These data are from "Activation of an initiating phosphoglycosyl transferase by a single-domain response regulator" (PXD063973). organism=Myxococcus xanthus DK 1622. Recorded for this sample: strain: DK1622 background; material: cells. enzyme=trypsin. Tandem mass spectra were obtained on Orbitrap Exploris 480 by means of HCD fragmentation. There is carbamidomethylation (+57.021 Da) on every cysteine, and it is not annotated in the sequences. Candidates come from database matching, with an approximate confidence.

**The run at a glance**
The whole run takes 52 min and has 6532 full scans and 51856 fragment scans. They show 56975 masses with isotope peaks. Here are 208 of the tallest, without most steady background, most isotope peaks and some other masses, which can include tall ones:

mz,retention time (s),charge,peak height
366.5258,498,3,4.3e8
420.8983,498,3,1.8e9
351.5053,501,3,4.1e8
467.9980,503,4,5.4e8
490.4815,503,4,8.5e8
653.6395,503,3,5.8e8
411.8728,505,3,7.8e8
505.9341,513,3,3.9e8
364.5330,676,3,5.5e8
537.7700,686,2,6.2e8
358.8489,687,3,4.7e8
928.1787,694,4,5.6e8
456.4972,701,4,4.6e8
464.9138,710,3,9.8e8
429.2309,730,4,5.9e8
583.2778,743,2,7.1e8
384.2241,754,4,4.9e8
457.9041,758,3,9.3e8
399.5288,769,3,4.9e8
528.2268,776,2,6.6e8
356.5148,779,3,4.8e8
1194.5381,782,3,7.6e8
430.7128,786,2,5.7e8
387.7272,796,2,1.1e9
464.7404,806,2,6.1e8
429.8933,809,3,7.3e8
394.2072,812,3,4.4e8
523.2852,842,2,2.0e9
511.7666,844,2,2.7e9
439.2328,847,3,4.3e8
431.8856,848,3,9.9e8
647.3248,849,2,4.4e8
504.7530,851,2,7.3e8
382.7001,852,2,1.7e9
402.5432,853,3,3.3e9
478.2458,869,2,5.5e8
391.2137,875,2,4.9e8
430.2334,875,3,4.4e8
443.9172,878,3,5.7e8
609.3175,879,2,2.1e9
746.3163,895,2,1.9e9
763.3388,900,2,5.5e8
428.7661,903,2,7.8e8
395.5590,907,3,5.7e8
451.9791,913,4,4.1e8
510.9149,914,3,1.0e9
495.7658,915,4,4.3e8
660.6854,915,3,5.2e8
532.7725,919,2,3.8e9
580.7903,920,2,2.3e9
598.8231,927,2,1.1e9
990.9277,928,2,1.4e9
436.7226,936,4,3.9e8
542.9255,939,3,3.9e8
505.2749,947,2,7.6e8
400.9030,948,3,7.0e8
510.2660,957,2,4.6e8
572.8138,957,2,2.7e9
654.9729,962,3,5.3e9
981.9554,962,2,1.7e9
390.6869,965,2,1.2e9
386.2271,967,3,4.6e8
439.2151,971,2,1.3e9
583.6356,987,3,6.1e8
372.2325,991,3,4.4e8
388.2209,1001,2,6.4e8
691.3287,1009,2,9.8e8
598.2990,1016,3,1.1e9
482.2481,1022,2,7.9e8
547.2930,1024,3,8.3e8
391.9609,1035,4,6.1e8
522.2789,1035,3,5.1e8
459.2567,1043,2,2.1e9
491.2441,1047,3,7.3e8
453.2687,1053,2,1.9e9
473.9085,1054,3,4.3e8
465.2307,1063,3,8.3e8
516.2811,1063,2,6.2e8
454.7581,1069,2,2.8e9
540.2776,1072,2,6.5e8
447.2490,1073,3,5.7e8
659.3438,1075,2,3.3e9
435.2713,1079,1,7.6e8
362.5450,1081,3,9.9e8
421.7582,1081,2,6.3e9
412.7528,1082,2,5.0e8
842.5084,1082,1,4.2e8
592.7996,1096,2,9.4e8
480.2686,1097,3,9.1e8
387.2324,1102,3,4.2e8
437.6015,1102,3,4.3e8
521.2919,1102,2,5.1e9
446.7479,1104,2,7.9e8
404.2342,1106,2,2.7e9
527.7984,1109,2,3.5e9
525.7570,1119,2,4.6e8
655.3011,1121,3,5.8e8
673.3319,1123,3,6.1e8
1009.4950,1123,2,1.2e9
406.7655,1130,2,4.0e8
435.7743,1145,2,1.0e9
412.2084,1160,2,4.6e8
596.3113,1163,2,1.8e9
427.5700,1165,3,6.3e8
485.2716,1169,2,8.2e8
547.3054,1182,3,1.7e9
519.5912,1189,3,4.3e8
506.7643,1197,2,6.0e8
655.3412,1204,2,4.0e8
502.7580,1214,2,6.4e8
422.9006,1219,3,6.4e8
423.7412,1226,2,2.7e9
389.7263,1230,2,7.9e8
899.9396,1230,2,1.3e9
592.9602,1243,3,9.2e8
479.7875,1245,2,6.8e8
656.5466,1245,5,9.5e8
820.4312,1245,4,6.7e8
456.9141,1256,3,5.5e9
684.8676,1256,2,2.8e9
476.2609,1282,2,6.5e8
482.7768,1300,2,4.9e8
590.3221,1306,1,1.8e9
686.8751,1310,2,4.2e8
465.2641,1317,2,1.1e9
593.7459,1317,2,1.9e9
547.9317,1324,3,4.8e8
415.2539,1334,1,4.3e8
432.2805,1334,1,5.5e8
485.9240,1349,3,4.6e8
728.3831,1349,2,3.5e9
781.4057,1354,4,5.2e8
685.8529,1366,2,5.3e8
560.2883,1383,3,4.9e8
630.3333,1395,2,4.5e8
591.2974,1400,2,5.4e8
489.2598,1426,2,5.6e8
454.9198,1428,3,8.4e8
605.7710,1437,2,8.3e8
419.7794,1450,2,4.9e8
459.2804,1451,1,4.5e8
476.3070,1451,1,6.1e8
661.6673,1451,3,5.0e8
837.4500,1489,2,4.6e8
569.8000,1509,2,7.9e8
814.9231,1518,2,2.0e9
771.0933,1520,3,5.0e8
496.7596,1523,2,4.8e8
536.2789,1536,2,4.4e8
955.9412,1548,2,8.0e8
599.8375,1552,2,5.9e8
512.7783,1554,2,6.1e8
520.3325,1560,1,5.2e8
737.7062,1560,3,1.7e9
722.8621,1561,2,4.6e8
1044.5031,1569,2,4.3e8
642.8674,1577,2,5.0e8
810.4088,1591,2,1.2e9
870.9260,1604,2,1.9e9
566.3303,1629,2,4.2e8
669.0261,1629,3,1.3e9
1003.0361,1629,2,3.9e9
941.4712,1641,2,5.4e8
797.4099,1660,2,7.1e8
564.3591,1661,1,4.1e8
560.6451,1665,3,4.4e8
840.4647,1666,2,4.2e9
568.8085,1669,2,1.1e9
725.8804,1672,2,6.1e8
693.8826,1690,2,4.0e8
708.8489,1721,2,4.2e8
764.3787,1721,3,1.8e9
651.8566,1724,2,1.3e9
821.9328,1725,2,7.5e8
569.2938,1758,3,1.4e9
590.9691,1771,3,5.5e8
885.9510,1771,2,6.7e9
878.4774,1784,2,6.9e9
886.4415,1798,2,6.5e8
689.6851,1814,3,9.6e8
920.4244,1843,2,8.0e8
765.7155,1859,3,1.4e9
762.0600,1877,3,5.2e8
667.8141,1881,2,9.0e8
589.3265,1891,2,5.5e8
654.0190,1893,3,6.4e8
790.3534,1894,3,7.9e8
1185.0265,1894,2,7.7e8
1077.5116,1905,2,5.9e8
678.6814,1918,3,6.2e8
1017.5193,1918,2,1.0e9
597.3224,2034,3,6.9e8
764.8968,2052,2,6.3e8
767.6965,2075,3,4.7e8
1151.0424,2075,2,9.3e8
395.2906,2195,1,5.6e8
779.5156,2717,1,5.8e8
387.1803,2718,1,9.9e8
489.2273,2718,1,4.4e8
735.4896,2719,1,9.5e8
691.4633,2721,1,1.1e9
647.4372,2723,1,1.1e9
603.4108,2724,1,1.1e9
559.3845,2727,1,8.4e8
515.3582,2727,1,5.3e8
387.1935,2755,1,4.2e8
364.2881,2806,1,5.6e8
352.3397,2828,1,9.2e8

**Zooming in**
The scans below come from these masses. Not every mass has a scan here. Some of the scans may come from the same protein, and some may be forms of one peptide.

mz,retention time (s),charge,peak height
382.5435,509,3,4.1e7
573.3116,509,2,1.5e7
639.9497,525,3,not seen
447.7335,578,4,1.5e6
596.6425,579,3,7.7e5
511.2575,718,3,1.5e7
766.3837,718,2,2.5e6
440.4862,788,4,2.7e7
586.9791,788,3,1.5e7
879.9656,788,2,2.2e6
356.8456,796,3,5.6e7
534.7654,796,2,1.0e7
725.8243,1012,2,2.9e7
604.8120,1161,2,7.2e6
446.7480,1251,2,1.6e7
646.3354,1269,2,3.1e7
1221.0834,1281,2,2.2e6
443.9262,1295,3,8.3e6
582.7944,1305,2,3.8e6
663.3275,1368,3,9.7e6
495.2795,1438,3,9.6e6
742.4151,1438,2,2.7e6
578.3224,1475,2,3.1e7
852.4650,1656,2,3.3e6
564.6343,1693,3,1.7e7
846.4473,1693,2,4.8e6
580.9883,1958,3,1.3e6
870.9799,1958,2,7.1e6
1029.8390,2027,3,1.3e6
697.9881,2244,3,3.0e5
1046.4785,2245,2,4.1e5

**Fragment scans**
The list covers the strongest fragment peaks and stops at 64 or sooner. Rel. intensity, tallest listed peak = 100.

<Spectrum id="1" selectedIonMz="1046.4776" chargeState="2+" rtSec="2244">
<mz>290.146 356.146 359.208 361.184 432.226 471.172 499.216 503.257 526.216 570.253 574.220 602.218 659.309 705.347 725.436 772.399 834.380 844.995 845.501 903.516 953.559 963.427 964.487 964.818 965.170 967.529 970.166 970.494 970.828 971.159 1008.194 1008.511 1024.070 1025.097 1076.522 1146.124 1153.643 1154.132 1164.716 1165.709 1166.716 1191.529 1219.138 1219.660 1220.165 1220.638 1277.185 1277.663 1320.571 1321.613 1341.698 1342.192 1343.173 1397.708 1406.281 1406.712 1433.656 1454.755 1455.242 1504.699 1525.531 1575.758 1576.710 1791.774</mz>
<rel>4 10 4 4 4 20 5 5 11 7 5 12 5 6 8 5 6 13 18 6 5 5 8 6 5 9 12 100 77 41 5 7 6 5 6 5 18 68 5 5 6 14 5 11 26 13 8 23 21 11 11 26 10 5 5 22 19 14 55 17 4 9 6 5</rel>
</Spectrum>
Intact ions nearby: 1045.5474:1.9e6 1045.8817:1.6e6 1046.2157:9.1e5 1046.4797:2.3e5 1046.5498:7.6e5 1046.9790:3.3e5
Possible identities: {"SAAASEAALEDLEEAMAAADR": 0.99}
Source protein: Segregation and condensation protein B (scpB, Q1D5Q1)
Fragment ions: {"290.146": "y2", "361.184": "y3", "432.226": "y4", "499.216": "b6-H2O", "503.257": "y5", "570.253": "b7-H2O", "659.309": "b8", "705.347": "y7", "772.399": "b9", "834.380": "y8", "963.427": "y9", "1076.522": "y10", "1191.529": "y11", "1320.571": "y12", "1433.656": "y13", "1504.699": "y14", "1575.758": "y15", "1791.774": "y17"}

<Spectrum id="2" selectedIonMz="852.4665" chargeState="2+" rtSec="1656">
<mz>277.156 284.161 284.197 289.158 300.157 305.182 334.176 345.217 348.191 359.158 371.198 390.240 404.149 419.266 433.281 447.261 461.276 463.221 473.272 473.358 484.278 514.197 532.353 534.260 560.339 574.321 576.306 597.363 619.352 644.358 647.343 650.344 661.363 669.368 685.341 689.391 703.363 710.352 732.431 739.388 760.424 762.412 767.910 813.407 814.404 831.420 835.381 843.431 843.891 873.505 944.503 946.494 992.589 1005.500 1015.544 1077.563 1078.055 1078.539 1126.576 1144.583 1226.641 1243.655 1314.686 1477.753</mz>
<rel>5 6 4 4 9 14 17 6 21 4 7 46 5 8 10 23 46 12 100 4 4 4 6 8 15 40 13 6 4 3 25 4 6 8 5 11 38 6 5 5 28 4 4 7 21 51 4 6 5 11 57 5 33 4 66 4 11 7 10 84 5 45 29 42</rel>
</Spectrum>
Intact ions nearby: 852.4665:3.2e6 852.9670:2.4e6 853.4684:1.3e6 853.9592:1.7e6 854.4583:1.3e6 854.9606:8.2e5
Possible identities: {"IIYAVEALQETPAASK": 0.99}
Source protein: Uncharacterized protein (MXAN_5727, Q1D0F8)
Fragment ions: {"277.156": "int. IY", "300.157": "int. AVE", "305.182": "y3", "334.176": "int. YAV", "348.191": "int. IYA", "359.158": "int. QET", "390.240": "b3", "433.281": "a4", "447.261": "int. IYAV", "461.276": "b4", "463.221": "int. YAVE", "473.272": "y5", "532.353": "a5", "560.339": "b5", "574.321": "y6", "689.391": "b6", "703.363": "y7", "732.431": "a7", "739.388": "y14^2", "760.424": "b7", "813.407": "y8-H2O", "814.404": "y8-NH3", "831.420": "y8", "873.505": "b8", "944.503": "y9", "1015.544": "y10", "1126.576": "y11-H2O", "1144.583": "y11", "1226.641": "y12-NH3", "1243.655": "y12", "1314.686": "y13", "1477.753": "y14"}

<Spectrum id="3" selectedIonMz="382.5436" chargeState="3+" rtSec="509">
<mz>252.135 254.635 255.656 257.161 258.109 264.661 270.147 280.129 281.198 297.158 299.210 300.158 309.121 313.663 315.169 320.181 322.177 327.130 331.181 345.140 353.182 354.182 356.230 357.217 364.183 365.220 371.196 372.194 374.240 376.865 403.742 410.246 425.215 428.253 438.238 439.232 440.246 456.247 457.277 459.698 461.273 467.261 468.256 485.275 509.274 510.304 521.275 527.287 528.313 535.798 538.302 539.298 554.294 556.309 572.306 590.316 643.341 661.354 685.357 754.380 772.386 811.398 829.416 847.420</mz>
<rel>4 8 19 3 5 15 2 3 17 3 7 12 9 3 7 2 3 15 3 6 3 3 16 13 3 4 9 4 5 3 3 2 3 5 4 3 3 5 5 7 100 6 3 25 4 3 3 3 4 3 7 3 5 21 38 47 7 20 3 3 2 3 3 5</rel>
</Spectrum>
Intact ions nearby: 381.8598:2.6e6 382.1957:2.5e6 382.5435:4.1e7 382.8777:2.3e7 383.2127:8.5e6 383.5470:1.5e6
Possible identities: {"GKLGEAESQVK": 0.99}
Source protein: Uncharacterized protein (MXAN_5727, Q1D0F8)
Fragment ions: {"258.109": "int. GEA", "270.147": "b6-NH3^2", "281.198": "b3-H2O", "297.158": "int. SQV-H2O", "299.210": "b3", "300.158": "int. LGE", "315.169": "int. SQV", "322.177": "y6-H2O^2", "327.130": "int. ESQ-H2O", "331.181": "y6^2", "345.140": "int. ESQ", "356.230": "b4", "357.217": "y3-NH3", "371.196": "int. LGEA", "374.240": "y3", "376.865": "parent-NH3^3", "428.253": "int. KLGE", "457.277": "a5", "461.273": "y4", "467.261": "b5-H2O", "485.275": "b5", "528.313": "a6", "535.798": "y10-H2O^2", "538.302": "b6-H2O", "556.309": "b6", "572.306": "y5-H2O", "590.316": "y5", "643.341": "y6-H2O", "661.354": "y6", "685.357": "b7", "754.380": "b8-H2O", "772.386": "b8", "829.416": "y8-H2O", "847.420": "y8"}

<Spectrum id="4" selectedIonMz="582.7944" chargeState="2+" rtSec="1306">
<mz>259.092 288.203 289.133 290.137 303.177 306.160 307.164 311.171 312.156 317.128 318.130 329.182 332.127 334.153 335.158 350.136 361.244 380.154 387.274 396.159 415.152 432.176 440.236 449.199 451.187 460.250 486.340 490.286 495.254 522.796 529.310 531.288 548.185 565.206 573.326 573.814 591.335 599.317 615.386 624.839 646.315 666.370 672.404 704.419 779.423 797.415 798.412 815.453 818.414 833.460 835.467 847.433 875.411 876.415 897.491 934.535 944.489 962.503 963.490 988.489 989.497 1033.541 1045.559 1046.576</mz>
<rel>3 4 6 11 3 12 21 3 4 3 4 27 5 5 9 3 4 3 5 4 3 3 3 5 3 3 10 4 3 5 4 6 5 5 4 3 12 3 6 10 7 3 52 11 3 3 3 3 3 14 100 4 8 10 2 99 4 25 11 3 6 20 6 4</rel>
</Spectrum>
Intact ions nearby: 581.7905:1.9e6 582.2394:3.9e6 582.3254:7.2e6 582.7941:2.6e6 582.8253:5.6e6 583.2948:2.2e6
Possible identities: {"MAEELTELTK": 0.99}
Source protein: Uncharacterized protein (MXAN_5727, Q1D0F8)
Fragment ions: {"332.127": "b3", "361.244": "y3", "490.286": "y4", "573.326": "y5-H2O", "591.335": "y5", "704.419": "y6", "815.453": "y7-H2O", "833.460": "y7", "944.489": "y8-H2O", "962.503": "y8", "1033.541": "y9"}

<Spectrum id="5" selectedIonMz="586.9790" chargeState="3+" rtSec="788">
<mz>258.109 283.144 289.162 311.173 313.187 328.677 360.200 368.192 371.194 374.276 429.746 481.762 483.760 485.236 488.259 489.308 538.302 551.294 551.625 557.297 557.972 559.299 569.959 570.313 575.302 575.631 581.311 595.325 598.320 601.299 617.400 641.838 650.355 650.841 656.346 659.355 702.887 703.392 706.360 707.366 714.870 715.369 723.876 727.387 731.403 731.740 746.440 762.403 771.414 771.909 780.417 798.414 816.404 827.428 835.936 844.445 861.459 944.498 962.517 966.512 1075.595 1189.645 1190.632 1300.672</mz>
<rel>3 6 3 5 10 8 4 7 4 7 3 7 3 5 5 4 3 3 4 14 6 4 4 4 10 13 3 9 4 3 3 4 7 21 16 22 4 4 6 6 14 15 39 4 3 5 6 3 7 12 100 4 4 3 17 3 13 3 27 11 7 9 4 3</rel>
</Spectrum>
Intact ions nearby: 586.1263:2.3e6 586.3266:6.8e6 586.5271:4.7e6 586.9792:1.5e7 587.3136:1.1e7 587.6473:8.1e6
Possible identities: {"AQLEQNITDEKDKVK": 0.99}
Source protein: Uncharacterized protein (MXAN_5727, Q1D0F8)
Fragment ions: {"258.109": "int. EQ", "313.187": "b3", "371.194": "int. QLE", "374.276": "y3", "481.762": "y8^2", "485.236": "int. LEQN", "489.308": "y4", "538.302": "y9^2", "595.325": "y10^2", "617.400": "y5", "650.355": "y11-H2O^2", "650.841": "y11-NH3^2", "659.355": "y11^2", "714.870": "y12-H2O^2", "715.369": "y12-NH3^2", "723.876": "y12^2", "746.440": "y6", "771.414": "y13-H2O^2", "771.909": "y13-NH3^2", "780.417": "y13^2", "835.936": "y14-NH3^2", "844.445": "y14^2", "944.498": "y8-H2O", "962.517": "y8", "1075.595": "y9", "1189.645": "y10", "1300.672": "y11-NH3"}

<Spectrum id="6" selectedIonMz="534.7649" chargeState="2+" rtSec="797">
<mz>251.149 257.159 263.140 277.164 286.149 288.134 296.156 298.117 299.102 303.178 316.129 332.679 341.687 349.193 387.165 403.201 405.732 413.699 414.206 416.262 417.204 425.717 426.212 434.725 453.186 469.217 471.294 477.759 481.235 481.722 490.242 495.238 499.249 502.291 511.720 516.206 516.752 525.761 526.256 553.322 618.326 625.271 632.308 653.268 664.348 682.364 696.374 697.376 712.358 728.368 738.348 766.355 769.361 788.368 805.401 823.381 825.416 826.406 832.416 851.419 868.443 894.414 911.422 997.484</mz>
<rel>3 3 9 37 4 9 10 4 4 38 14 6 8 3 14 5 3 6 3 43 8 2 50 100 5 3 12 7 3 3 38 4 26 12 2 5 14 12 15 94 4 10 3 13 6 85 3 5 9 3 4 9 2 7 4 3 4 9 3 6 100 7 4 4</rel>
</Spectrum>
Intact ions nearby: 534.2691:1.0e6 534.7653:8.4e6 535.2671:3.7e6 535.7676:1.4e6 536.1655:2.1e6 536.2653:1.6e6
Possible identities: {"AEWEHIQR": 0.99}
Source protein: DNA-binding response regulator, Fis family (MXAN_6224, Q1CZ18)
Fragment ions: {"251.149": "int. HI", "277.164": "y4^2", "286.149": "y2-NH3", "288.134": "int. EW-CO", "298.117": "int. EW-H2O", "303.178": "y2", "316.129": "int. EW", "332.679": "y5-H2O^2", "341.687": "y5^2", "387.165": "b3", "416.262": "y3", "425.717": "y6-H2O^2", "426.212": "y6-NH3^2", "434.725": "y6^2", "453.186": "int. WEH", "490.242": "y7-H2O^2", "499.249": "y7^2", "516.206": "b4", "525.761": "parent-H2O^2", "526.256": "parent-NH3^2", "553.322": "y4", "625.271": "a5", "653.268": "b5", "664.348": "y5-H2O", "682.364": "y5", "766.355": "b6", "851.419": "y6-NH3", "868.443": "y6", "894.414": "b7", "997.484": "y7"}

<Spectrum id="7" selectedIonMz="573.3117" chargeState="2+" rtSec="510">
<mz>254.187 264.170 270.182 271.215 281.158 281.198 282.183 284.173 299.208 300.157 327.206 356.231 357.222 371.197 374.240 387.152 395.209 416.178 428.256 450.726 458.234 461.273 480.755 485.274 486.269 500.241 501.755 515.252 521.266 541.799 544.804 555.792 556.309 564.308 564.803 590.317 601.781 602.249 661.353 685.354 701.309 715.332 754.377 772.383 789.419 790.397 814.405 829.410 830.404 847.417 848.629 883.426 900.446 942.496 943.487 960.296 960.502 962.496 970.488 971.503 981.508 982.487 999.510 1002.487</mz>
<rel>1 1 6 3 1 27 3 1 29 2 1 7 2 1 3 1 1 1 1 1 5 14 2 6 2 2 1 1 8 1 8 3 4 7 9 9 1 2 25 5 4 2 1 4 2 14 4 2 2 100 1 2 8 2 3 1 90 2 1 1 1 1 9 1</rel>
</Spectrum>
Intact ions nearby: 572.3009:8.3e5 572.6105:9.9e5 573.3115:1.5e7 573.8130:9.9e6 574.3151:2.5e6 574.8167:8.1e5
Same neutral mass as scan 3, at another charge and at about the same time. The peaks in common include that scan's b6, b7, b8, y3, y4, y5, y6 and y8.
Possible identities: {"GKLGEAESQVK": 0.99}
Source protein: Uncharacterized protein (MXAN_5727, Q1D0F8)
Fragment ions: {"271.215": "a3", "281.198": "b3-H2O", "282.183": "b3-NH3", "299.208": "b3", "300.157": "int. LGE", "356.231": "b4", "374.240": "y3", "387.152": "int. GEAE", "416.178": "int. AESQ", "450.726": "b9^2", "461.273": "y4", "480.755": "y9^2", "485.274": "b5", "544.804": "y10^2", "556.309": "b6", "564.308": "parent-H2O^2", "564.803": "parent-NH3^2", "590.317": "y5", "661.353": "y6", "685.354": "b7", "754.377": "b8-H2O", "772.383": "b8", "790.397": "y7", "829.410": "y8-H2O", "847.417": "y8", "883.426": "b9-NH3", "900.446": "b9", "942.496": "y9-H2O", "960.502": "y9", "981.508": "b10-H2O", "982.487": "b10-NH3", "999.510": "b10"}

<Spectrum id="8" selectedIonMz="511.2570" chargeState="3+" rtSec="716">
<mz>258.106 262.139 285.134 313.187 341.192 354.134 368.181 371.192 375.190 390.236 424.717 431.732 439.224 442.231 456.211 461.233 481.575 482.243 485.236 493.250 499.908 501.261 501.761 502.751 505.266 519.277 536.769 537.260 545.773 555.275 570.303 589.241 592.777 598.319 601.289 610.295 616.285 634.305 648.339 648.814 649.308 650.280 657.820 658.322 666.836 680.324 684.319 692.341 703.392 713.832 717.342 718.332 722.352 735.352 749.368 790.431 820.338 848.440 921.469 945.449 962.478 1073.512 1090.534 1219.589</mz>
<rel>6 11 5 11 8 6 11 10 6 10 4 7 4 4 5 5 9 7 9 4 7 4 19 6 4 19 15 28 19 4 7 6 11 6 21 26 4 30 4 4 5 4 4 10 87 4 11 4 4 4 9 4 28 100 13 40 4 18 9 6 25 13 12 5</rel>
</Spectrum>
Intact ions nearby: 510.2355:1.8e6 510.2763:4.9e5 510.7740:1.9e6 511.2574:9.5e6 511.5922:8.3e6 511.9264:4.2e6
Compared with scan 5, the neutral mass is about 227.17 Da lighter. Shared peaks include scan 5's b3. Shifted by that mass, divided by the ion's charge: that scan's y4 to 262.139 (y2 here), y5 to 390.236 (y3 here), y6 to 519.277 (y4 here), y8 to 735.352 (y6 here), y8^2 to 368.181 (y6^2 here).
Possible identities: {"AQLEQNITDEKDK": 0.99}
Source protein: Uncharacterized protein (MXAN_5727, Q1D0F8)
Fragment ions: {"262.139": "y2", "313.187": "b3", "368.181": "y6^2", "371.192": "int. QLE", "390.236": "y3", "424.717": "y7^2", "442.231": "b4", "485.236": "int. LEQN", "501.261": "y4-H2O", "519.277": "y4", "536.769": "y9-H2O^2", "537.260": "y9-NH3^2", "545.773": "y9^2", "601.289": "y10-H2O^2", "610.295": "y10^2", "634.305": "y5", "658.322": "y11-NH3^2", "666.836": "y11^2", "717.342": "y6-H2O", "718.332": "y6-NH3", "722.352": "y12-NH3^2", "735.352": "y6", "848.440": "y7", "945.449": "y8-NH3", "962.478": "y8", "1073.512": "y9-NH3", "1090.534": "y9", "1219.589": "y10"}

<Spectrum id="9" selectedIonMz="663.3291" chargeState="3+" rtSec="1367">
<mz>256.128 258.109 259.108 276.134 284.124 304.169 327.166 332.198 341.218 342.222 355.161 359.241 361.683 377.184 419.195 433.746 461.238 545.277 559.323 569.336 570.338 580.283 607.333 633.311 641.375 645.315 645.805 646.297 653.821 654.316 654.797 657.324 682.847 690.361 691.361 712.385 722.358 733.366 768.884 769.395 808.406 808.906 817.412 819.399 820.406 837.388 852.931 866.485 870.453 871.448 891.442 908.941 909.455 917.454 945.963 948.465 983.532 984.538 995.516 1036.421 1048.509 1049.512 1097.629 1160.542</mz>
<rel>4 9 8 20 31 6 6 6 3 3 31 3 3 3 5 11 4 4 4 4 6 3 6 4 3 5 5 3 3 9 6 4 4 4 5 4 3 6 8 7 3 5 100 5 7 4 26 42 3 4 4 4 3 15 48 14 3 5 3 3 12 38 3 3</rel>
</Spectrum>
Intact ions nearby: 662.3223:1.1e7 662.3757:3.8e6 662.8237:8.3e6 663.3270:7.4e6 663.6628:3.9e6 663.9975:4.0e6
Possible identities: {"PGEAPATVLVTDDDERFR": 0.99}
Source protein: DNA-binding response regulator, Fis family (MXAN_6224, Q1CZ18)
Fragment ions: {"256.128": "a3", "258.109": "int. GEA", "284.124": "b3", "304.169": "y4^2", "327.166": "a4", "355.161": "b4", "361.683": "y5^2", "419.195": "y6^2", "607.333": "y4", "633.311": "y10^2", "657.324": "parent-H2O^3", "682.847": "y11^2", "722.358": "y5", "733.366": "y12^2", "768.884": "y13^2", "808.406": "y14-H2O^2", "808.906": "y14-NH3^2", "817.412": "y14^2", "837.388": "y6", "852.931": "y15^2", "908.941": "y16-NH3^2", "917.454": "y16^2", "945.963": "y17^2"}

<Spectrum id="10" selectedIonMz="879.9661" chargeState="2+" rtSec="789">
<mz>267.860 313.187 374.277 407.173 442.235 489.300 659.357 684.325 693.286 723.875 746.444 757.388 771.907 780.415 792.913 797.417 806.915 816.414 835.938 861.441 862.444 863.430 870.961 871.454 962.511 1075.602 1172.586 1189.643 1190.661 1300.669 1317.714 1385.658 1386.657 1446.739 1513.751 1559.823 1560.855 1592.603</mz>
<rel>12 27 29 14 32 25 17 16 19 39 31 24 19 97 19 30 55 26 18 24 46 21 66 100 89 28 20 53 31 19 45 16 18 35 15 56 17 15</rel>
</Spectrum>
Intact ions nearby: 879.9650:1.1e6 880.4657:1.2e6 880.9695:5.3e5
The same neutral mass as scan 5, in a different charge state and at about the same time. Shared peaks include that scan's y4, y6, y8, y9, y10, y11^2, y12^2 and y13^2.
Possible identities: {"AQLEQNITDEKDKVK": 0.99}
Source protein: Uncharacterized protein (MXAN_5727, Q1D0F8)
Fragment ions: {"313.187": "b3", "374.277": "y3", "442.235": "b4", "489.300": "y4", "659.357": "y11^2", "684.325": "b6", "723.875": "y12^2", "746.444": "y6", "757.388": "b13^2", "771.907": "y13-NH3^2", "780.415": "y13^2", "797.417": "b7", "806.915": "b14^2", "835.938": "y14-NH3^2", "870.961": "parent-H2O^2", "871.454": "parent-NH3^2", "962.511": "y8", "1075.602": "y9", "1189.643": "y10", "1300.669": "y11-NH3", "1317.714": "y11", "1385.658": "b12", "1386.657": "b12 13C", "1446.739": "y12", "1513.751": "b13", "1559.823": "y13"}

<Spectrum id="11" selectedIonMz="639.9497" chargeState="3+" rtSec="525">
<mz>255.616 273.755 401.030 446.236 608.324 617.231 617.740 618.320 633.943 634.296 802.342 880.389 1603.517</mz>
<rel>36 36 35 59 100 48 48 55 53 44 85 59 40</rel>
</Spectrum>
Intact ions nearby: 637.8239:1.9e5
Possible identities: {"GTGVNQDGHSESMTAPSSR": 0.60}
Source protein: Polyketide synthase (mchA, Q1D518), if the peptide is right
Fragment ions: {"446.236": "y4", "618.320": "y6", "633.943": "parent-H2O^3", "802.342": "y15^2", "880.389": "y17^2"}

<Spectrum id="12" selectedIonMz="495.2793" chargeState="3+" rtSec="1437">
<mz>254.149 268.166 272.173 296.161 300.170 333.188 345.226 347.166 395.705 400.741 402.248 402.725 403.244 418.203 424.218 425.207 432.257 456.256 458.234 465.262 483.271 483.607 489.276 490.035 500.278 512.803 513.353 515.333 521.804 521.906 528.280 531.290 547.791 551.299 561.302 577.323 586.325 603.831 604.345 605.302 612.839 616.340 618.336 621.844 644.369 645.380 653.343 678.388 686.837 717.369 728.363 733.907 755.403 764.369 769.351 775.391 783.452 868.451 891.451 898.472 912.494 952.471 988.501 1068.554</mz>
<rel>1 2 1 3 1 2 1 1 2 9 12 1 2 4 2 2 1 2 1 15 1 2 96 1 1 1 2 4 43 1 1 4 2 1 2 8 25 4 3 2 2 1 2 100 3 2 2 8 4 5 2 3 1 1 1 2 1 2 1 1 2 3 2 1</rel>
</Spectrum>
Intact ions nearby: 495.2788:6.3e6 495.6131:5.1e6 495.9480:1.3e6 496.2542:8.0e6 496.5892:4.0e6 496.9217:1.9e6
Possible identities: {"QIAELERELGVAR": 0.99}
Source protein: Uncharacterized protein (MXAN_5727, Q1D0F8)
Fragment ions: {"296.161": "b3-NH3", "345.226": "y3", "400.741": "y7^2", "402.248": "y4", "424.218": "b4-H2O", "425.207": "b4-NH3", "456.256": "y8-H2O^2", "465.262": "y8^2", "489.276": "parent-H2O^3", "512.803": "y9-H2O^2", "515.333": "y5", "521.804": "y9^2", "528.280": "int. ELER", "561.302": "b10-H2O^2", "577.323": "y10-H2O^2", "586.325": "y10^2", "612.839": "y11-H2O^2", "621.844": "y11^2", "644.369": "y6", "678.388": "y12^2", "783.452": "y7-NH3", "912.494": "y8-NH3", "952.471": "b8-NH3"}

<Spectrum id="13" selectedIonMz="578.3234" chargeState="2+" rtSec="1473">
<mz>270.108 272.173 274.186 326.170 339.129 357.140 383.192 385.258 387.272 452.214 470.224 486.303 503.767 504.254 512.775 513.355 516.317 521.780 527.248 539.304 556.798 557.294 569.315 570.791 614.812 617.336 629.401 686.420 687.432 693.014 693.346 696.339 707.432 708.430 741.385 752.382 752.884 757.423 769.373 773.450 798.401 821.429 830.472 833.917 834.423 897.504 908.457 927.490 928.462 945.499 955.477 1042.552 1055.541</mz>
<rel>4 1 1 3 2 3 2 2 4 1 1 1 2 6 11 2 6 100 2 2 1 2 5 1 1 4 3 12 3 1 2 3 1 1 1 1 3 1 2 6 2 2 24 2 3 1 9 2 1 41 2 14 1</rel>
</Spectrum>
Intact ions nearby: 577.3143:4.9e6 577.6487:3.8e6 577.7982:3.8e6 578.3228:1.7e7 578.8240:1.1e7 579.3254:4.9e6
Possible identities: {"LPDGSGLELVR": 0.99}
Source protein: DNA-binding response regulator, Fis family (MXAN_6224, Q1CZ18)
Fragment ions: {"270.108": "int. PDG", "274.186": "y2", "326.170": "b3", "357.140": "int. PDGS", "383.192": "b4", "387.272": "y3", "452.214": "b5-H2O", "470.224": "b5", "512.775": "y10-H2O^2", "516.317": "y4", "521.780": "y10^2", "527.248": "b6", "569.315": "parent-H2O^2", "629.401": "y5", "686.420": "y6", "769.373": "b8", "773.450": "y7", "830.472": "y8", "927.490": "y9-H2O", "945.499": "y9", "1042.552": "y10"}

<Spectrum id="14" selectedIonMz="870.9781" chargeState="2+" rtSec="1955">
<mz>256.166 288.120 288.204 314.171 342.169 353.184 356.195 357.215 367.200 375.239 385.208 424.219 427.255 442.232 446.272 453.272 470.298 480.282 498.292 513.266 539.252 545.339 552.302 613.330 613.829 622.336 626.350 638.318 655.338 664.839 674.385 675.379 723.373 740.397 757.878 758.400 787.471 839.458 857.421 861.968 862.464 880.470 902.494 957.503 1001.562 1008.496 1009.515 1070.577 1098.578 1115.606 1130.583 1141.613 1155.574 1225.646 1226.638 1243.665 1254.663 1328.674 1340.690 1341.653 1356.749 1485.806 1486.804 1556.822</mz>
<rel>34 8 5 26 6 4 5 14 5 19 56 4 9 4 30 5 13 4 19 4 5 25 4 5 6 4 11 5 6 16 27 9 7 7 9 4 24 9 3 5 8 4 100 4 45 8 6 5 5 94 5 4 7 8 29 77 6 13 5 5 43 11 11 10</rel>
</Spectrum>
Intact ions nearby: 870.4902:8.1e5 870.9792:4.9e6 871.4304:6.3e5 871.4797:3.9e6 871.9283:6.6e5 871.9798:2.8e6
Possible identities: {"ALAELQNVDLEVASLR": 0.99}
Source protein: Uncharacterized protein (MXAN_5727, Q1D0F8)
Fragment ions: {"256.166": "b3", "288.204": "y2", "314.171": "int. LAE", "356.195": "int. LQN", "357.215": "a4", "367.200": "b4-H2O", "375.239": "y3", "385.208": "b4", "427.255": "int. LAEL", "442.232": "int. AELQ", "446.272": "y4", "470.298": "a5", "480.282": "b5-H2O", "498.292": "b5", "545.339": "y5", "613.330": "y11-H2O^2", "613.829": "y11-NH3^2", "622.336": "y11^2", "626.350": "b6", "674.385": "y6", "723.373": "b7-NH3", "740.397": "b7", "787.471": "y7", "839.458": "b8", "861.968": "parent-H2O^2", "862.464": "parent-NH3^2", "902.494": "y8", "1001.562": "y9", "1098.578": "y10-NH3", "1115.606": "y10", "1225.646": "y11-H2O", "1226.638": "y11-NH3", "1243.665": "y11", "1356.749": "y12", "1556.822": "y14"}

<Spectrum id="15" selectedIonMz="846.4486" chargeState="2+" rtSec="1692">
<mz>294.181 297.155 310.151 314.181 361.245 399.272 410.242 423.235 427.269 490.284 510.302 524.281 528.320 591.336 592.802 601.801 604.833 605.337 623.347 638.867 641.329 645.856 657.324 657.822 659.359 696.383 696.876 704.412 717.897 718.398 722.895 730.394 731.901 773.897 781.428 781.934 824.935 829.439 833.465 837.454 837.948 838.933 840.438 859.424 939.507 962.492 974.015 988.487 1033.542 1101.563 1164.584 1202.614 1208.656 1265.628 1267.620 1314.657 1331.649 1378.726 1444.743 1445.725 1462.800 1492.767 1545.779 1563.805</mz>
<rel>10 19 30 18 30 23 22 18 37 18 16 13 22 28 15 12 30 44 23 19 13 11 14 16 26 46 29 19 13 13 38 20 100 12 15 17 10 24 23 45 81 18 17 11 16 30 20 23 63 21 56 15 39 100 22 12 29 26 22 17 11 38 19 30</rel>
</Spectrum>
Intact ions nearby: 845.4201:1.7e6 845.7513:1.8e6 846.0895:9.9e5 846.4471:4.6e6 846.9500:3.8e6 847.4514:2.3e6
Compared with scan 4, the neutral mass is about 527.31 Da heavier. Shared peaks include that scan's y3, y4, y5, y6, y7, y8 and y9. Moved by the same mass: that scan's b3 to 859.424 (b8 here).
Possible identities: {"KANLTMAEELTELTK": 0.99}
Source protein: Uncharacterized protein (MXAN_5727, Q1D0F8)
Fragment ions: {"297.155": "b3-NH3", "314.181": "b3", "361.245": "y3", "399.272": "a4", "410.242": "b4-NH3", "427.269": "b4", "490.284": "y4", "510.302": "b5-H2O", "528.320": "b5", "591.336": "y5", "592.802": "b11-H2O^2", "601.801": "b11^2", "657.324": "b12-H2O^2", "657.822": "b12-NH3^2", "659.359": "b6", "704.412": "y6", "730.394": "b7", "773.897": "y14-NH3^2", "833.465": "y7", "837.454": "parent-H2O^2", "837.948": "parent-NH3^2", "859.424": "b8", "962.492": "y8", "988.487": "b9", "1033.542": "y9", "1101.563": "b10", "1164.584": "y10", "1202.614": "b11", "1265.628": "y11", "1331.649": "b12", "1378.726": "y12", "1444.743": "b13", "1492.767": "y13", "1545.779": "b14", "1563.805": "y14"}

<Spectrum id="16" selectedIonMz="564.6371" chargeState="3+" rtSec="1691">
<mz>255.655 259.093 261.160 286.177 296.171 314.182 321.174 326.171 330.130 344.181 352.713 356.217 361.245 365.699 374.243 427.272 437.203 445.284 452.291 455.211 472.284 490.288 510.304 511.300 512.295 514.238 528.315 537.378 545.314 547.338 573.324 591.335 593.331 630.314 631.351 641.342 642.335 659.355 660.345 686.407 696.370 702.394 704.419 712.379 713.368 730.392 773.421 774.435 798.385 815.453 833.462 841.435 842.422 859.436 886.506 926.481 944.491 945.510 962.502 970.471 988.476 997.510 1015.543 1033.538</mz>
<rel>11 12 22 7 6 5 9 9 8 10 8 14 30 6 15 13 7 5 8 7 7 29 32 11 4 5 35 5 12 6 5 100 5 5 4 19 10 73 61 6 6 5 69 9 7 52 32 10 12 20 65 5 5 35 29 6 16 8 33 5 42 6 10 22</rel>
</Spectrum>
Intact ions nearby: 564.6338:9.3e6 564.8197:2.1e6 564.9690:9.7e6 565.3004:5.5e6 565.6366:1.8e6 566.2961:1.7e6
Same neutral mass as scan 15, in a different charge state and at about the same time. Recurring here: that scan's b9, y3, y4, y5, y6, y7, y8 and y9.
Possible identities: {"KANLTMAEELTELTK": 0.90}
Source protein: Uncharacterized protein (MXAN_5727, Q1D0F8)
Fragment ions: {"255.655": "b5-H2O^2", "259.093": "int. EE", "296.171": "y5^2", "314.182": "b3", "321.174": "b6-H2O^2", "326.171": "int. ELT-H2O", "330.130": "int. AEE", "344.181": "int. ELT", "352.713": "y6^2", "361.245": "y3", "365.699": "b7^2", "490.288": "y4", "510.304": "b5-H2O", "528.315": "b5", "573.324": "y5-H2O", "591.335": "y5", "641.342": "b6-H2O", "659.355": "b6", "686.407": "y6-H2O", "702.394": "a7", "704.419": "y6", "712.379": "b7-H2O", "713.368": "b7-NH3", "730.392": "b7", "815.453": "y7-H2O", "833.462": "y7", "859.436": "b8", "944.491": "y8-H2O", "962.502": "y8", "970.471": "b9-H2O", "988.476": "b9", "1033.538": "y9"}

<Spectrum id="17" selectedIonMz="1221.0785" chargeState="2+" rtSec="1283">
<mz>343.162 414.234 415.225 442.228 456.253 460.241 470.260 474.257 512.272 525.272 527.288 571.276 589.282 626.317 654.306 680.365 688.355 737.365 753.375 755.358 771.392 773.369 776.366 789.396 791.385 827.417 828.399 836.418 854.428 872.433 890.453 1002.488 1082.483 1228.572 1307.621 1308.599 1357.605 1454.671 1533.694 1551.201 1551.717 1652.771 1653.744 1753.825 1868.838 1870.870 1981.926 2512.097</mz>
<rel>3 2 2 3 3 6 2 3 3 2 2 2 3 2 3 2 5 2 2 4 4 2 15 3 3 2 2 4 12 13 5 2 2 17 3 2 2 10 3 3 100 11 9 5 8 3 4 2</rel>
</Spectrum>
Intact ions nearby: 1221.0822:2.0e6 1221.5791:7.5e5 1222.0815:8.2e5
Possible identities: {"VSSSVLDTTPPEPETGDTTGPKPE": 0.90}
Source protein: Segregation and condensation protein B (scpB, Q1D5Q1)
Fragment ions: {"343.162": "b4-H2O", "442.228": "b5-H2O", "460.241": "b5", "470.260": "y4", "527.288": "y5", "688.355": "b7", "771.392": "b8-H2O", "776.366": "y15^2", "789.396": "b8", "872.433": "b9-H2O", "890.453": "b9", "1002.488": "y10", "1228.572": "y12", "1357.605": "y13", "1454.671": "y14", "1533.694": "y15-H2O", "1551.717": "y15", "1652.771": "y16", "1753.825": "y17", "1868.838": "y18", "1981.926": "y19"}

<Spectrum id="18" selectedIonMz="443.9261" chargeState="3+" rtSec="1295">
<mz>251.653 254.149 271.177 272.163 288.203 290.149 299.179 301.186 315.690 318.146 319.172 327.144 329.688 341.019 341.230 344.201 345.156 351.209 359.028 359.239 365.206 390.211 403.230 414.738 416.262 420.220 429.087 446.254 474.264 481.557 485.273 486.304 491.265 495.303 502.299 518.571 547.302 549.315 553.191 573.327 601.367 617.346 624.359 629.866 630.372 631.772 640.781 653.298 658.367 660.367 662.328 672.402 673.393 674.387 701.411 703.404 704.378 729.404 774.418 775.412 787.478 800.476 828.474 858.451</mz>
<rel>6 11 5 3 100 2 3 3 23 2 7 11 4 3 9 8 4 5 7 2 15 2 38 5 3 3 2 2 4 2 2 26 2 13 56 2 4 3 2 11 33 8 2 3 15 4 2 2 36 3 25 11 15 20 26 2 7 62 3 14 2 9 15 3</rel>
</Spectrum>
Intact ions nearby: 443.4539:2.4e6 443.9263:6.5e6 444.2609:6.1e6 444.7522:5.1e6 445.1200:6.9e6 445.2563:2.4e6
Possible identities: {"ALRPGYAVVDLR": 0.99}
Source protein: DNA-binding response regulator, Fis family (MXAN_6224, Q1CZ18)
Fragment ions: {"251.653": "y4^2", "271.177": "y2-NH3", "288.203": "y2", "301.186": "y5^2", "318.146": "int. PGY", "329.688": "b6^2", "341.230": "b3", "365.206": "b7^2", "403.230": "y3", "414.738": "b8^2", "485.273": "y4-NH3", "495.303": "b5", "502.299": "y4", "573.327": "y10^2", "601.367": "y5", "629.866": "y11^2", "630.372": "a6", "658.367": "b6", "672.402": "y6", "701.411": "a7", "729.404": "b7", "800.476": "a8", "828.474": "b8"}

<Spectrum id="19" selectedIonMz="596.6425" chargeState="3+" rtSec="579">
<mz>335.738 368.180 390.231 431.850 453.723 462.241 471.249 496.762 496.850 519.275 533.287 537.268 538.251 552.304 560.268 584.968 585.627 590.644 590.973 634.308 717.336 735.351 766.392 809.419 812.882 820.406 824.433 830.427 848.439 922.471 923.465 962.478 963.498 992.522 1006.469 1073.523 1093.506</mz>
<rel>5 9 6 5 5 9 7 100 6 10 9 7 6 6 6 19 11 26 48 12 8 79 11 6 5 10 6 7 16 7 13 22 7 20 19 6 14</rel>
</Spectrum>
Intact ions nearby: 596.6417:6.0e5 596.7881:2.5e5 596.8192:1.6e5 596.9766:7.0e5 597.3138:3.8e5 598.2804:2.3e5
Against scan 8, this peptide measures about 256.16 Da heavier. Shared peaks include scan 8's y3, y4, y5, y6, y6^2, y7 and y8.
Possible identities: {"QKAQLEQNITDEKDK": 0.99}
Source protein: Uncharacterized protein (MXAN_5727, Q1D0F8)
Fragment ions: {"368.180": "y6^2", "390.231": "y3", "462.241": "b8-NH3^2", "519.275": "y4", "537.268": "y9-NH3^2", "552.304": "b5-NH3", "590.644": "parent-H2O^3", "590.973": "parent-NH3^3", "634.308": "y5", "717.336": "y6-H2O", "735.351": "y6", "766.392": "y13^2", "809.419": "b7-NH3", "812.882": "b14-NH3^2", "830.427": "y14^2", "848.439": "y7", "922.471": "b8-H2O", "923.465": "b8-NH3", "962.478": "y8", "1073.523": "y9-NH3"}

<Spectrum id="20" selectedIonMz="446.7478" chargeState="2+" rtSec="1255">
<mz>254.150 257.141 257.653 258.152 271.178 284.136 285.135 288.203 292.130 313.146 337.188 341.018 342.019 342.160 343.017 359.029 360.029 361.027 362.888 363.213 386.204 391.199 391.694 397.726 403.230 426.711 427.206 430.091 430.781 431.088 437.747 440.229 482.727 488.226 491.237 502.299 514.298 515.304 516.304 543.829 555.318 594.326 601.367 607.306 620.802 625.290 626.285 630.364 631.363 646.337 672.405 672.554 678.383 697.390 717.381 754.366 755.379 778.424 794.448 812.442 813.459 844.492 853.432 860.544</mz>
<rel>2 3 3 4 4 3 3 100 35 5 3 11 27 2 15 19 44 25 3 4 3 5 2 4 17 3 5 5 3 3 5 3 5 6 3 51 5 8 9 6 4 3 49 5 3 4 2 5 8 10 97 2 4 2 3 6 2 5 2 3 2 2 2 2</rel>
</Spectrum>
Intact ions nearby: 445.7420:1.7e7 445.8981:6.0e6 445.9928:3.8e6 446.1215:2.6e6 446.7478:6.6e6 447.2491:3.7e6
Against scan 18, the neutral mass is about 437.28 Da lighter. Recurring here: that scan's y2, y3, y4, y5 and y6. Shifted by that mass: scan 18's b7 to 292.130 (b3 here), b8 to 391.199 (b4 here).
Possible identities: {"GYAVVDLR": 0.99}
Source protein: DNA-binding response regulator, Fis family (MXAN_6224, Q1CZ18)
Fragment ions: {"271.178": "y2-NH3", "288.203": "y2", "292.130": "b3", "386.204": "y3-NH3", "391.199": "b4", "403.230": "y3", "437.747": "parent-H2O^2", "502.299": "y4", "601.367": "y5", "672.405": "y6"}

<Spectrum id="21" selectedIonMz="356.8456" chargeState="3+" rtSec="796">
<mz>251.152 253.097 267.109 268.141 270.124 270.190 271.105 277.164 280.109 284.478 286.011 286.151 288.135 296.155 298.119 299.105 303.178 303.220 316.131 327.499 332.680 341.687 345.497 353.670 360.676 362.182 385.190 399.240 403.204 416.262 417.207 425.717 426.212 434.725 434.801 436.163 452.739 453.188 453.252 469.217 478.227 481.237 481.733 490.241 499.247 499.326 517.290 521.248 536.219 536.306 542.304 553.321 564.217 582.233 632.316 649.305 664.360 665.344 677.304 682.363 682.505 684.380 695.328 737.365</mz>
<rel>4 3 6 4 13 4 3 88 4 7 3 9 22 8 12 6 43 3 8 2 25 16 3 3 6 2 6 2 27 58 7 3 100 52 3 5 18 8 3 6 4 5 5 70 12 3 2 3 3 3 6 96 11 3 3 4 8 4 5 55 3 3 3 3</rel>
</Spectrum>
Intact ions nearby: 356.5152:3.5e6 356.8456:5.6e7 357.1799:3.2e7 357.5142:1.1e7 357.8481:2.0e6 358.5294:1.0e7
Same neutral mass as scan 6, at another charge and at about the same time. Shared peaks include scan 6's y2, y3, y4, y4^2, y5, y5^2, y6^2 and y7^2.
Possible identities: {"AEWEHIQR": 0.99}
Source protein: DNA-binding response regulator, Fis family (MXAN_6224, Q1CZ18)
Fragment ions: {"251.152": "int. HI", "267.109": "int. EH", "277.164": "y4^2", "286.151": "y2-NH3", "288.135": "int. EW-CO", "298.119": "int. EW-H2O", "303.178": "y2", "316.131": "int. EW", "332.680": "y5-H2O^2", "341.687": "y5^2", "399.240": "y3-NH3", "416.262": "y3", "425.717": "y6-H2O^2", "426.212": "y6-NH3^2", "434.725": "y6^2", "453.188": "int. WEH", "490.241": "y7-H2O^2", "499.247": "y7^2", "553.321": "y4", "582.233": "int. EWEH", "682.363": "y5"}

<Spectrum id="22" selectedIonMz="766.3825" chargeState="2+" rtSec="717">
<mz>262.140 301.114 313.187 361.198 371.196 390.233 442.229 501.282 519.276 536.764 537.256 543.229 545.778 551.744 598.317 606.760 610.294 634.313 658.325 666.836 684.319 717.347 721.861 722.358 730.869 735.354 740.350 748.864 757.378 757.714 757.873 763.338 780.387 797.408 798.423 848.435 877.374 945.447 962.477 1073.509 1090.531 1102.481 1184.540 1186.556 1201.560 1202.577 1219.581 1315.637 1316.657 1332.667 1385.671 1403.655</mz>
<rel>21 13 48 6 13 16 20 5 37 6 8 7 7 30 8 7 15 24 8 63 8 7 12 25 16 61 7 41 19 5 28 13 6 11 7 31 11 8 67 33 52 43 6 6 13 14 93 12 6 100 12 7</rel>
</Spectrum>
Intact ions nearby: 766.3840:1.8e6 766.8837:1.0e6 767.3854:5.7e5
The same neutral mass as scan 8, at another charge and at about the same time. Recurring here: scan 8's y6, y7, y8, y9, y9^2, y10, y10^2 and y11^2.
Possible identities: {"AQLEQNITDEKDK": 0.99}
Source protein: Uncharacterized protein (MXAN_5727, Q1D0F8)
Fragment ions: {"262.140": "y2", "313.187": "b3", "371.196": "int. QLE", "390.233": "y3", "442.229": "b4", "519.276": "y4", "536.764": "y9-H2O^2", "537.256": "y9-NH3^2", "545.778": "y9^2", "610.294": "y10^2", "634.313": "y5", "658.325": "y11-NH3^2", "666.836": "y11^2", "684.319": "b6", "717.347": "y6-H2O", "721.861": "y12-H2O^2", "722.358": "y12-NH3^2", "730.869": "y12^2", "735.354": "y6", "757.378": "parent-H2O^2", "757.873": "parent-NH3^2", "780.387": "b7-NH3", "797.408": "b7", "848.435": "y7", "945.447": "y8-NH3", "962.477": "y8", "1073.509": "y9-NH3", "1090.531": "y9", "1201.560": "y10-H2O", "1202.577": "y10-NH3", "1219.581": "y10", "1315.637": "y11-NH3", "1332.667": "y11", "1385.671": "b12"}

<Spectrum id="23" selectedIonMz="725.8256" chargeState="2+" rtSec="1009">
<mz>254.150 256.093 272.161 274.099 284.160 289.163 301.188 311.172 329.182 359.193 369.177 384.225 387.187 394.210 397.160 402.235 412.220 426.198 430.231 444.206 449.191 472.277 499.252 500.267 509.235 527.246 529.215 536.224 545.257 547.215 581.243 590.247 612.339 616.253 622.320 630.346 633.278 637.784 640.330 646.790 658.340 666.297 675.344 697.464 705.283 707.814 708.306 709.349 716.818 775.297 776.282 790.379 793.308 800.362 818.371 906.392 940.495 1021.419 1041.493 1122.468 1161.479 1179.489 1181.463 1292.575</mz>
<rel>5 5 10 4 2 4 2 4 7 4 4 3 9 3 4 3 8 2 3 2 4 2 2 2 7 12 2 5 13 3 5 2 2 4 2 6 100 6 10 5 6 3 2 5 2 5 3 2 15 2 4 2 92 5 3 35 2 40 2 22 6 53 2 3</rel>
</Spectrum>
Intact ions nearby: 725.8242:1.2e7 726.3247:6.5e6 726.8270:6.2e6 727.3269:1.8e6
Possible identities: {"TGLGTDICPSCNR": 0.99}
Source protein: Uncharacterized protein (MXAN_5727, Q1D0F8)
Fragment ions: {"254.150": "b3-H2O", "272.161": "b3", "289.163": "y2", "301.188": "a4", "311.172": "b4-H2O", "329.182": "b4", "387.187": "int. LGTD", "397.160": "y6^2", "402.235": "a5", "412.220": "b5-H2O", "430.231": "b5", "449.191": "y3", "527.246": "b6-H2O", "536.224": "y4", "545.257": "b6", "581.243": "y10-H2O^2", "590.247": "y10^2", "616.253": "y5-NH3", "630.346": "a7", "633.278": "y5", "637.784": "y11-H2O^2", "640.330": "b7-H2O", "646.790": "y11^2", "658.340": "b7", "666.297": "y12-H2O^2", "716.818": "parent-H2O^2", "775.297": "y6-H2O", "776.282": "y6-NH3", "790.379": "a8", "793.308": "y6", "800.362": "b8-H2O", "818.371": "b8", "906.392": "y7", "1021.419": "y8", "1122.468": "y9", "1161.479": "y10-H2O", "1179.489": "y10", "1292.575": "y11"}

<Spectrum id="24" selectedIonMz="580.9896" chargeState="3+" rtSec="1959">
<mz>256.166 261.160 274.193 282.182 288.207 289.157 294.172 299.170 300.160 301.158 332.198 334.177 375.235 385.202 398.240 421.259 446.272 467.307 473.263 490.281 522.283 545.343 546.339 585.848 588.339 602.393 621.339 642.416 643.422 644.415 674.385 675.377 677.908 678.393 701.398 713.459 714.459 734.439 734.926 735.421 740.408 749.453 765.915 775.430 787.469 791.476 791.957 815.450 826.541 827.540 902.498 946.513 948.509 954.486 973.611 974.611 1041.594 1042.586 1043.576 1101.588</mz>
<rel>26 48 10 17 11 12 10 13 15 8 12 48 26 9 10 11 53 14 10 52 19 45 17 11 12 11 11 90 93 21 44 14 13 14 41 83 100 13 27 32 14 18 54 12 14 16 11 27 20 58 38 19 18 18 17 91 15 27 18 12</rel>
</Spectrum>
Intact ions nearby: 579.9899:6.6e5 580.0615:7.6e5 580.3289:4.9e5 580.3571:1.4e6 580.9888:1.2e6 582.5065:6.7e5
The same neutral mass as scan 14, at another charge and at about the same time. The peaks in common include that scan's b7, y2, y3, y4, y5, y6, y7 and y8.
Possible identities: {"ALAELQNVDLEVASLR": 0.99}
Source protein: Uncharacterized protein (MXAN_5727, Q1D0F8)
Fragment ions: {"256.166": "b3", "288.207": "y2", "375.235": "y3", "385.202": "b4", "446.272": "y4", "545.343": "y5", "674.385": "y6", "740.408": "b7", "787.469": "y7", "902.498": "y8", "954.486": "b9"}

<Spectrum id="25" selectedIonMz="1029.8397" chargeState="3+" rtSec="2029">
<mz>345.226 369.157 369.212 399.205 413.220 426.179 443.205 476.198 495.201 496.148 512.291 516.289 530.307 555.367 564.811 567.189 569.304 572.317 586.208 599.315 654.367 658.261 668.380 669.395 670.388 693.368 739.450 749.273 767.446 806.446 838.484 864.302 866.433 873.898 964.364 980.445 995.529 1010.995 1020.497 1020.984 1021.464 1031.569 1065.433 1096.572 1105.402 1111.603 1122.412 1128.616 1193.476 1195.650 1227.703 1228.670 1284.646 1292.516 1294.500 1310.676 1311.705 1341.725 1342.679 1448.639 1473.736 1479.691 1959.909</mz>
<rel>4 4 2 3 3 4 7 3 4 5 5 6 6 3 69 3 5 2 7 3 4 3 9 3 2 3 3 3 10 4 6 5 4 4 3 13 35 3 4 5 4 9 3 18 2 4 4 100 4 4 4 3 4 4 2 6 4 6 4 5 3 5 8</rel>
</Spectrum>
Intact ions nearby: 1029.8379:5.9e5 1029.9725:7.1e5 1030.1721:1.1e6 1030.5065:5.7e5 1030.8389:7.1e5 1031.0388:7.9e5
Possible identities: {"LPAMVGVVAGTCQGCNMNVPPQLYNQLR": 0.99}
Source protein: Uncharacterized protein (MXAN_5727, Q1D0F8)
Fragment ions: {"399.205": "int. PAMV", "413.220": "b4", "512.291": "b5", "516.289": "y8^2", "530.307": "y4", "564.811": "y9^2", "569.304": "b6", "599.315": "int. PPQLY", "668.380": "b7", "693.368": "y5", "739.450": "a8", "767.446": "b8", "806.446": "y6", "838.484": "b9", "1031.569": "y8", "1111.603": "y9-NH3", "1128.616": "y9", "1227.703": "y10", "1284.646": "b13", "1341.725": "y11", "1959.909": "b19"}

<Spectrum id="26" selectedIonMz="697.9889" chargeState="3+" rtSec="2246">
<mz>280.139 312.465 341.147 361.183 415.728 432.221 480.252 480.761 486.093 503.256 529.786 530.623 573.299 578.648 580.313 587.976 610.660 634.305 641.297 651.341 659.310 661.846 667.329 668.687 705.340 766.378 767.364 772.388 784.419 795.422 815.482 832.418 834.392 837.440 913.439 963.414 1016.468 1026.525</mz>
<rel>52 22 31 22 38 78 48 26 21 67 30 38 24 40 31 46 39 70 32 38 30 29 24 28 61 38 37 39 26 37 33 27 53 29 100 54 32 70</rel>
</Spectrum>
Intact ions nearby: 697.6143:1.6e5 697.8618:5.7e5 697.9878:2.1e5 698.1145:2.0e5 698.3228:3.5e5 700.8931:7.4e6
Same neutral mass as scan 1, at another charge and at about the same time. Shared peaks include that scan's b8, b9, y3, y4, y5, y7, y8 and y9.
Possible identities: {"SAAASEAALEDLEEAMAAADR": 0.99}
Source protein: Segregation and condensation protein B (scpB, Q1D5Q1)
Fragment ions: {"361.183": "y3", "432.221": "y4", "503.256": "y5", "634.305": "y6", "641.297": "b8-H2O", "659.310": "b8", "705.340": "y7", "772.388": "b9", "834.392": "y8", "963.414": "y9", "1016.468": "b11"}

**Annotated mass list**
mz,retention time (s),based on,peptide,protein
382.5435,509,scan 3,GKLGEAESQVK,Uncharacterized protein (Q1D0F8)
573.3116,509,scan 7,GKLGEAESQVK,Uncharacterized protein (Q1D0F8)
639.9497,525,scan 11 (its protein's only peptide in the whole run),GTGVNQDGHSESMTAPSSR (uncertain),"mchA, if the peptide is right (rests on one peptide)"
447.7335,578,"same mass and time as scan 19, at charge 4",QKAQLEQNITDEKDK,Uncharacterized protein (Q1D0F8)
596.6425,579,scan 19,QKAQLEQNITDEKDK,Uncharacterized protein (Q1D0F8)
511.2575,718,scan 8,AQLEQNITDEKDK,Uncharacterized protein (Q1D0F8)
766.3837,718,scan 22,AQLEQNITDEKDK,Uncharacterized protein (Q1D0F8)
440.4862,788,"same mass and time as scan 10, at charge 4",AQLEQNITDEKDKVK,Uncharacterized protein (Q1D0F8)
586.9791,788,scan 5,AQLEQNITDEKDKVK,Uncharacterized protein (Q1D0F8)
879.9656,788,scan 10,AQLEQNITDEKDKVK,Uncharacterized protein (Q1D0F8)
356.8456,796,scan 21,AEWEHIQR,"DNA-binding response regulator, Fis family (Q1CZ18)"
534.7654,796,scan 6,AEWEHIQR,"DNA-binding response regulator, Fis family (Q1CZ18)"
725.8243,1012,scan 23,TGLGTDICPSCNR,Uncharacterized protein (Q1D0F8)
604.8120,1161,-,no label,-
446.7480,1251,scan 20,GYAVVDLR,"DNA-binding response regulator, Fis family (Q1CZ18)"
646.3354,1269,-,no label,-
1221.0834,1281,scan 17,VSSSVLDTTPPEPETGDTTGPKPE,scpB
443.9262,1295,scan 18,ALRPGYAVVDLR,"DNA-binding response regulator, Fis family (Q1CZ18)"
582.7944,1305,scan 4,MAEELTELTK,Uncharacterized protein (Q1D0F8)
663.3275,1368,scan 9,PGEAPATVLVTDDDERFR,"DNA-binding response regulator, Fis family (Q1CZ18)"
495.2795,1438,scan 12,QIAELERELGVAR,Uncharacterized protein (Q1D0F8)
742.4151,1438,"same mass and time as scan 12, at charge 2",QIAELERELGVAR,Uncharacterized protein (Q1D0F8)
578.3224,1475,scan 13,LPDGSGLELVR,"DNA-binding response regulator, Fis family (Q1CZ18)"
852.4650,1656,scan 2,IIYAVEALQETPAASK,Uncharacterized protein (Q1D0F8)
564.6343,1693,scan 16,KANLTMAEELTELTK,Uncharacterized protein (Q1D0F8)
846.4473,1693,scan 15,KANLTMAEELTELTK,Uncharacterized protein (Q1D0F8)
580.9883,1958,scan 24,ALAELQNVDLEVASLR,Uncharacterized protein (Q1D0F8)
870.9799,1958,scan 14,ALAELQNVDLEVASLR,Uncharacterized protein (Q1D0F8)
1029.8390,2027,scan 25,LPAMVGVVAGTCQGCNMNVPPQLYNQLR,Uncharacterized protein (Q1D0F8)
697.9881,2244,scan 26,SAAASEAALEDLEEAMAAADR,scpB
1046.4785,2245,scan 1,SAAASEAALEDLEEAMAAADR,scpB

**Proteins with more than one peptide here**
- Scans 1, 17 and 26: 2 peptides of Segregation and condensation protein B (scpB, Q1D5Q1). These scans cover residues 282-302 and 306-329 of its 329 residues.
- Scans 2, 3, 4, 5, 7, 8, 10, 12, 14, 15, 16, 19, 22, 23, 24 and 25: 11 peptides of Uncharacterized protein (MXAN_5727, Q1D0F8). These scans cover residues 7-22, 31-43, 59-75, 102-116, 148-158 and 187-243 of its 243 residues.
- Scans 6, 9, 13, 18, 20 and 21: 5 peptides of DNA-binding response regulator, Fis family (MXAN_6224, Q1CZ18). These scans cover residues 3-20, 49-71 and 142-149 of its 183 residues.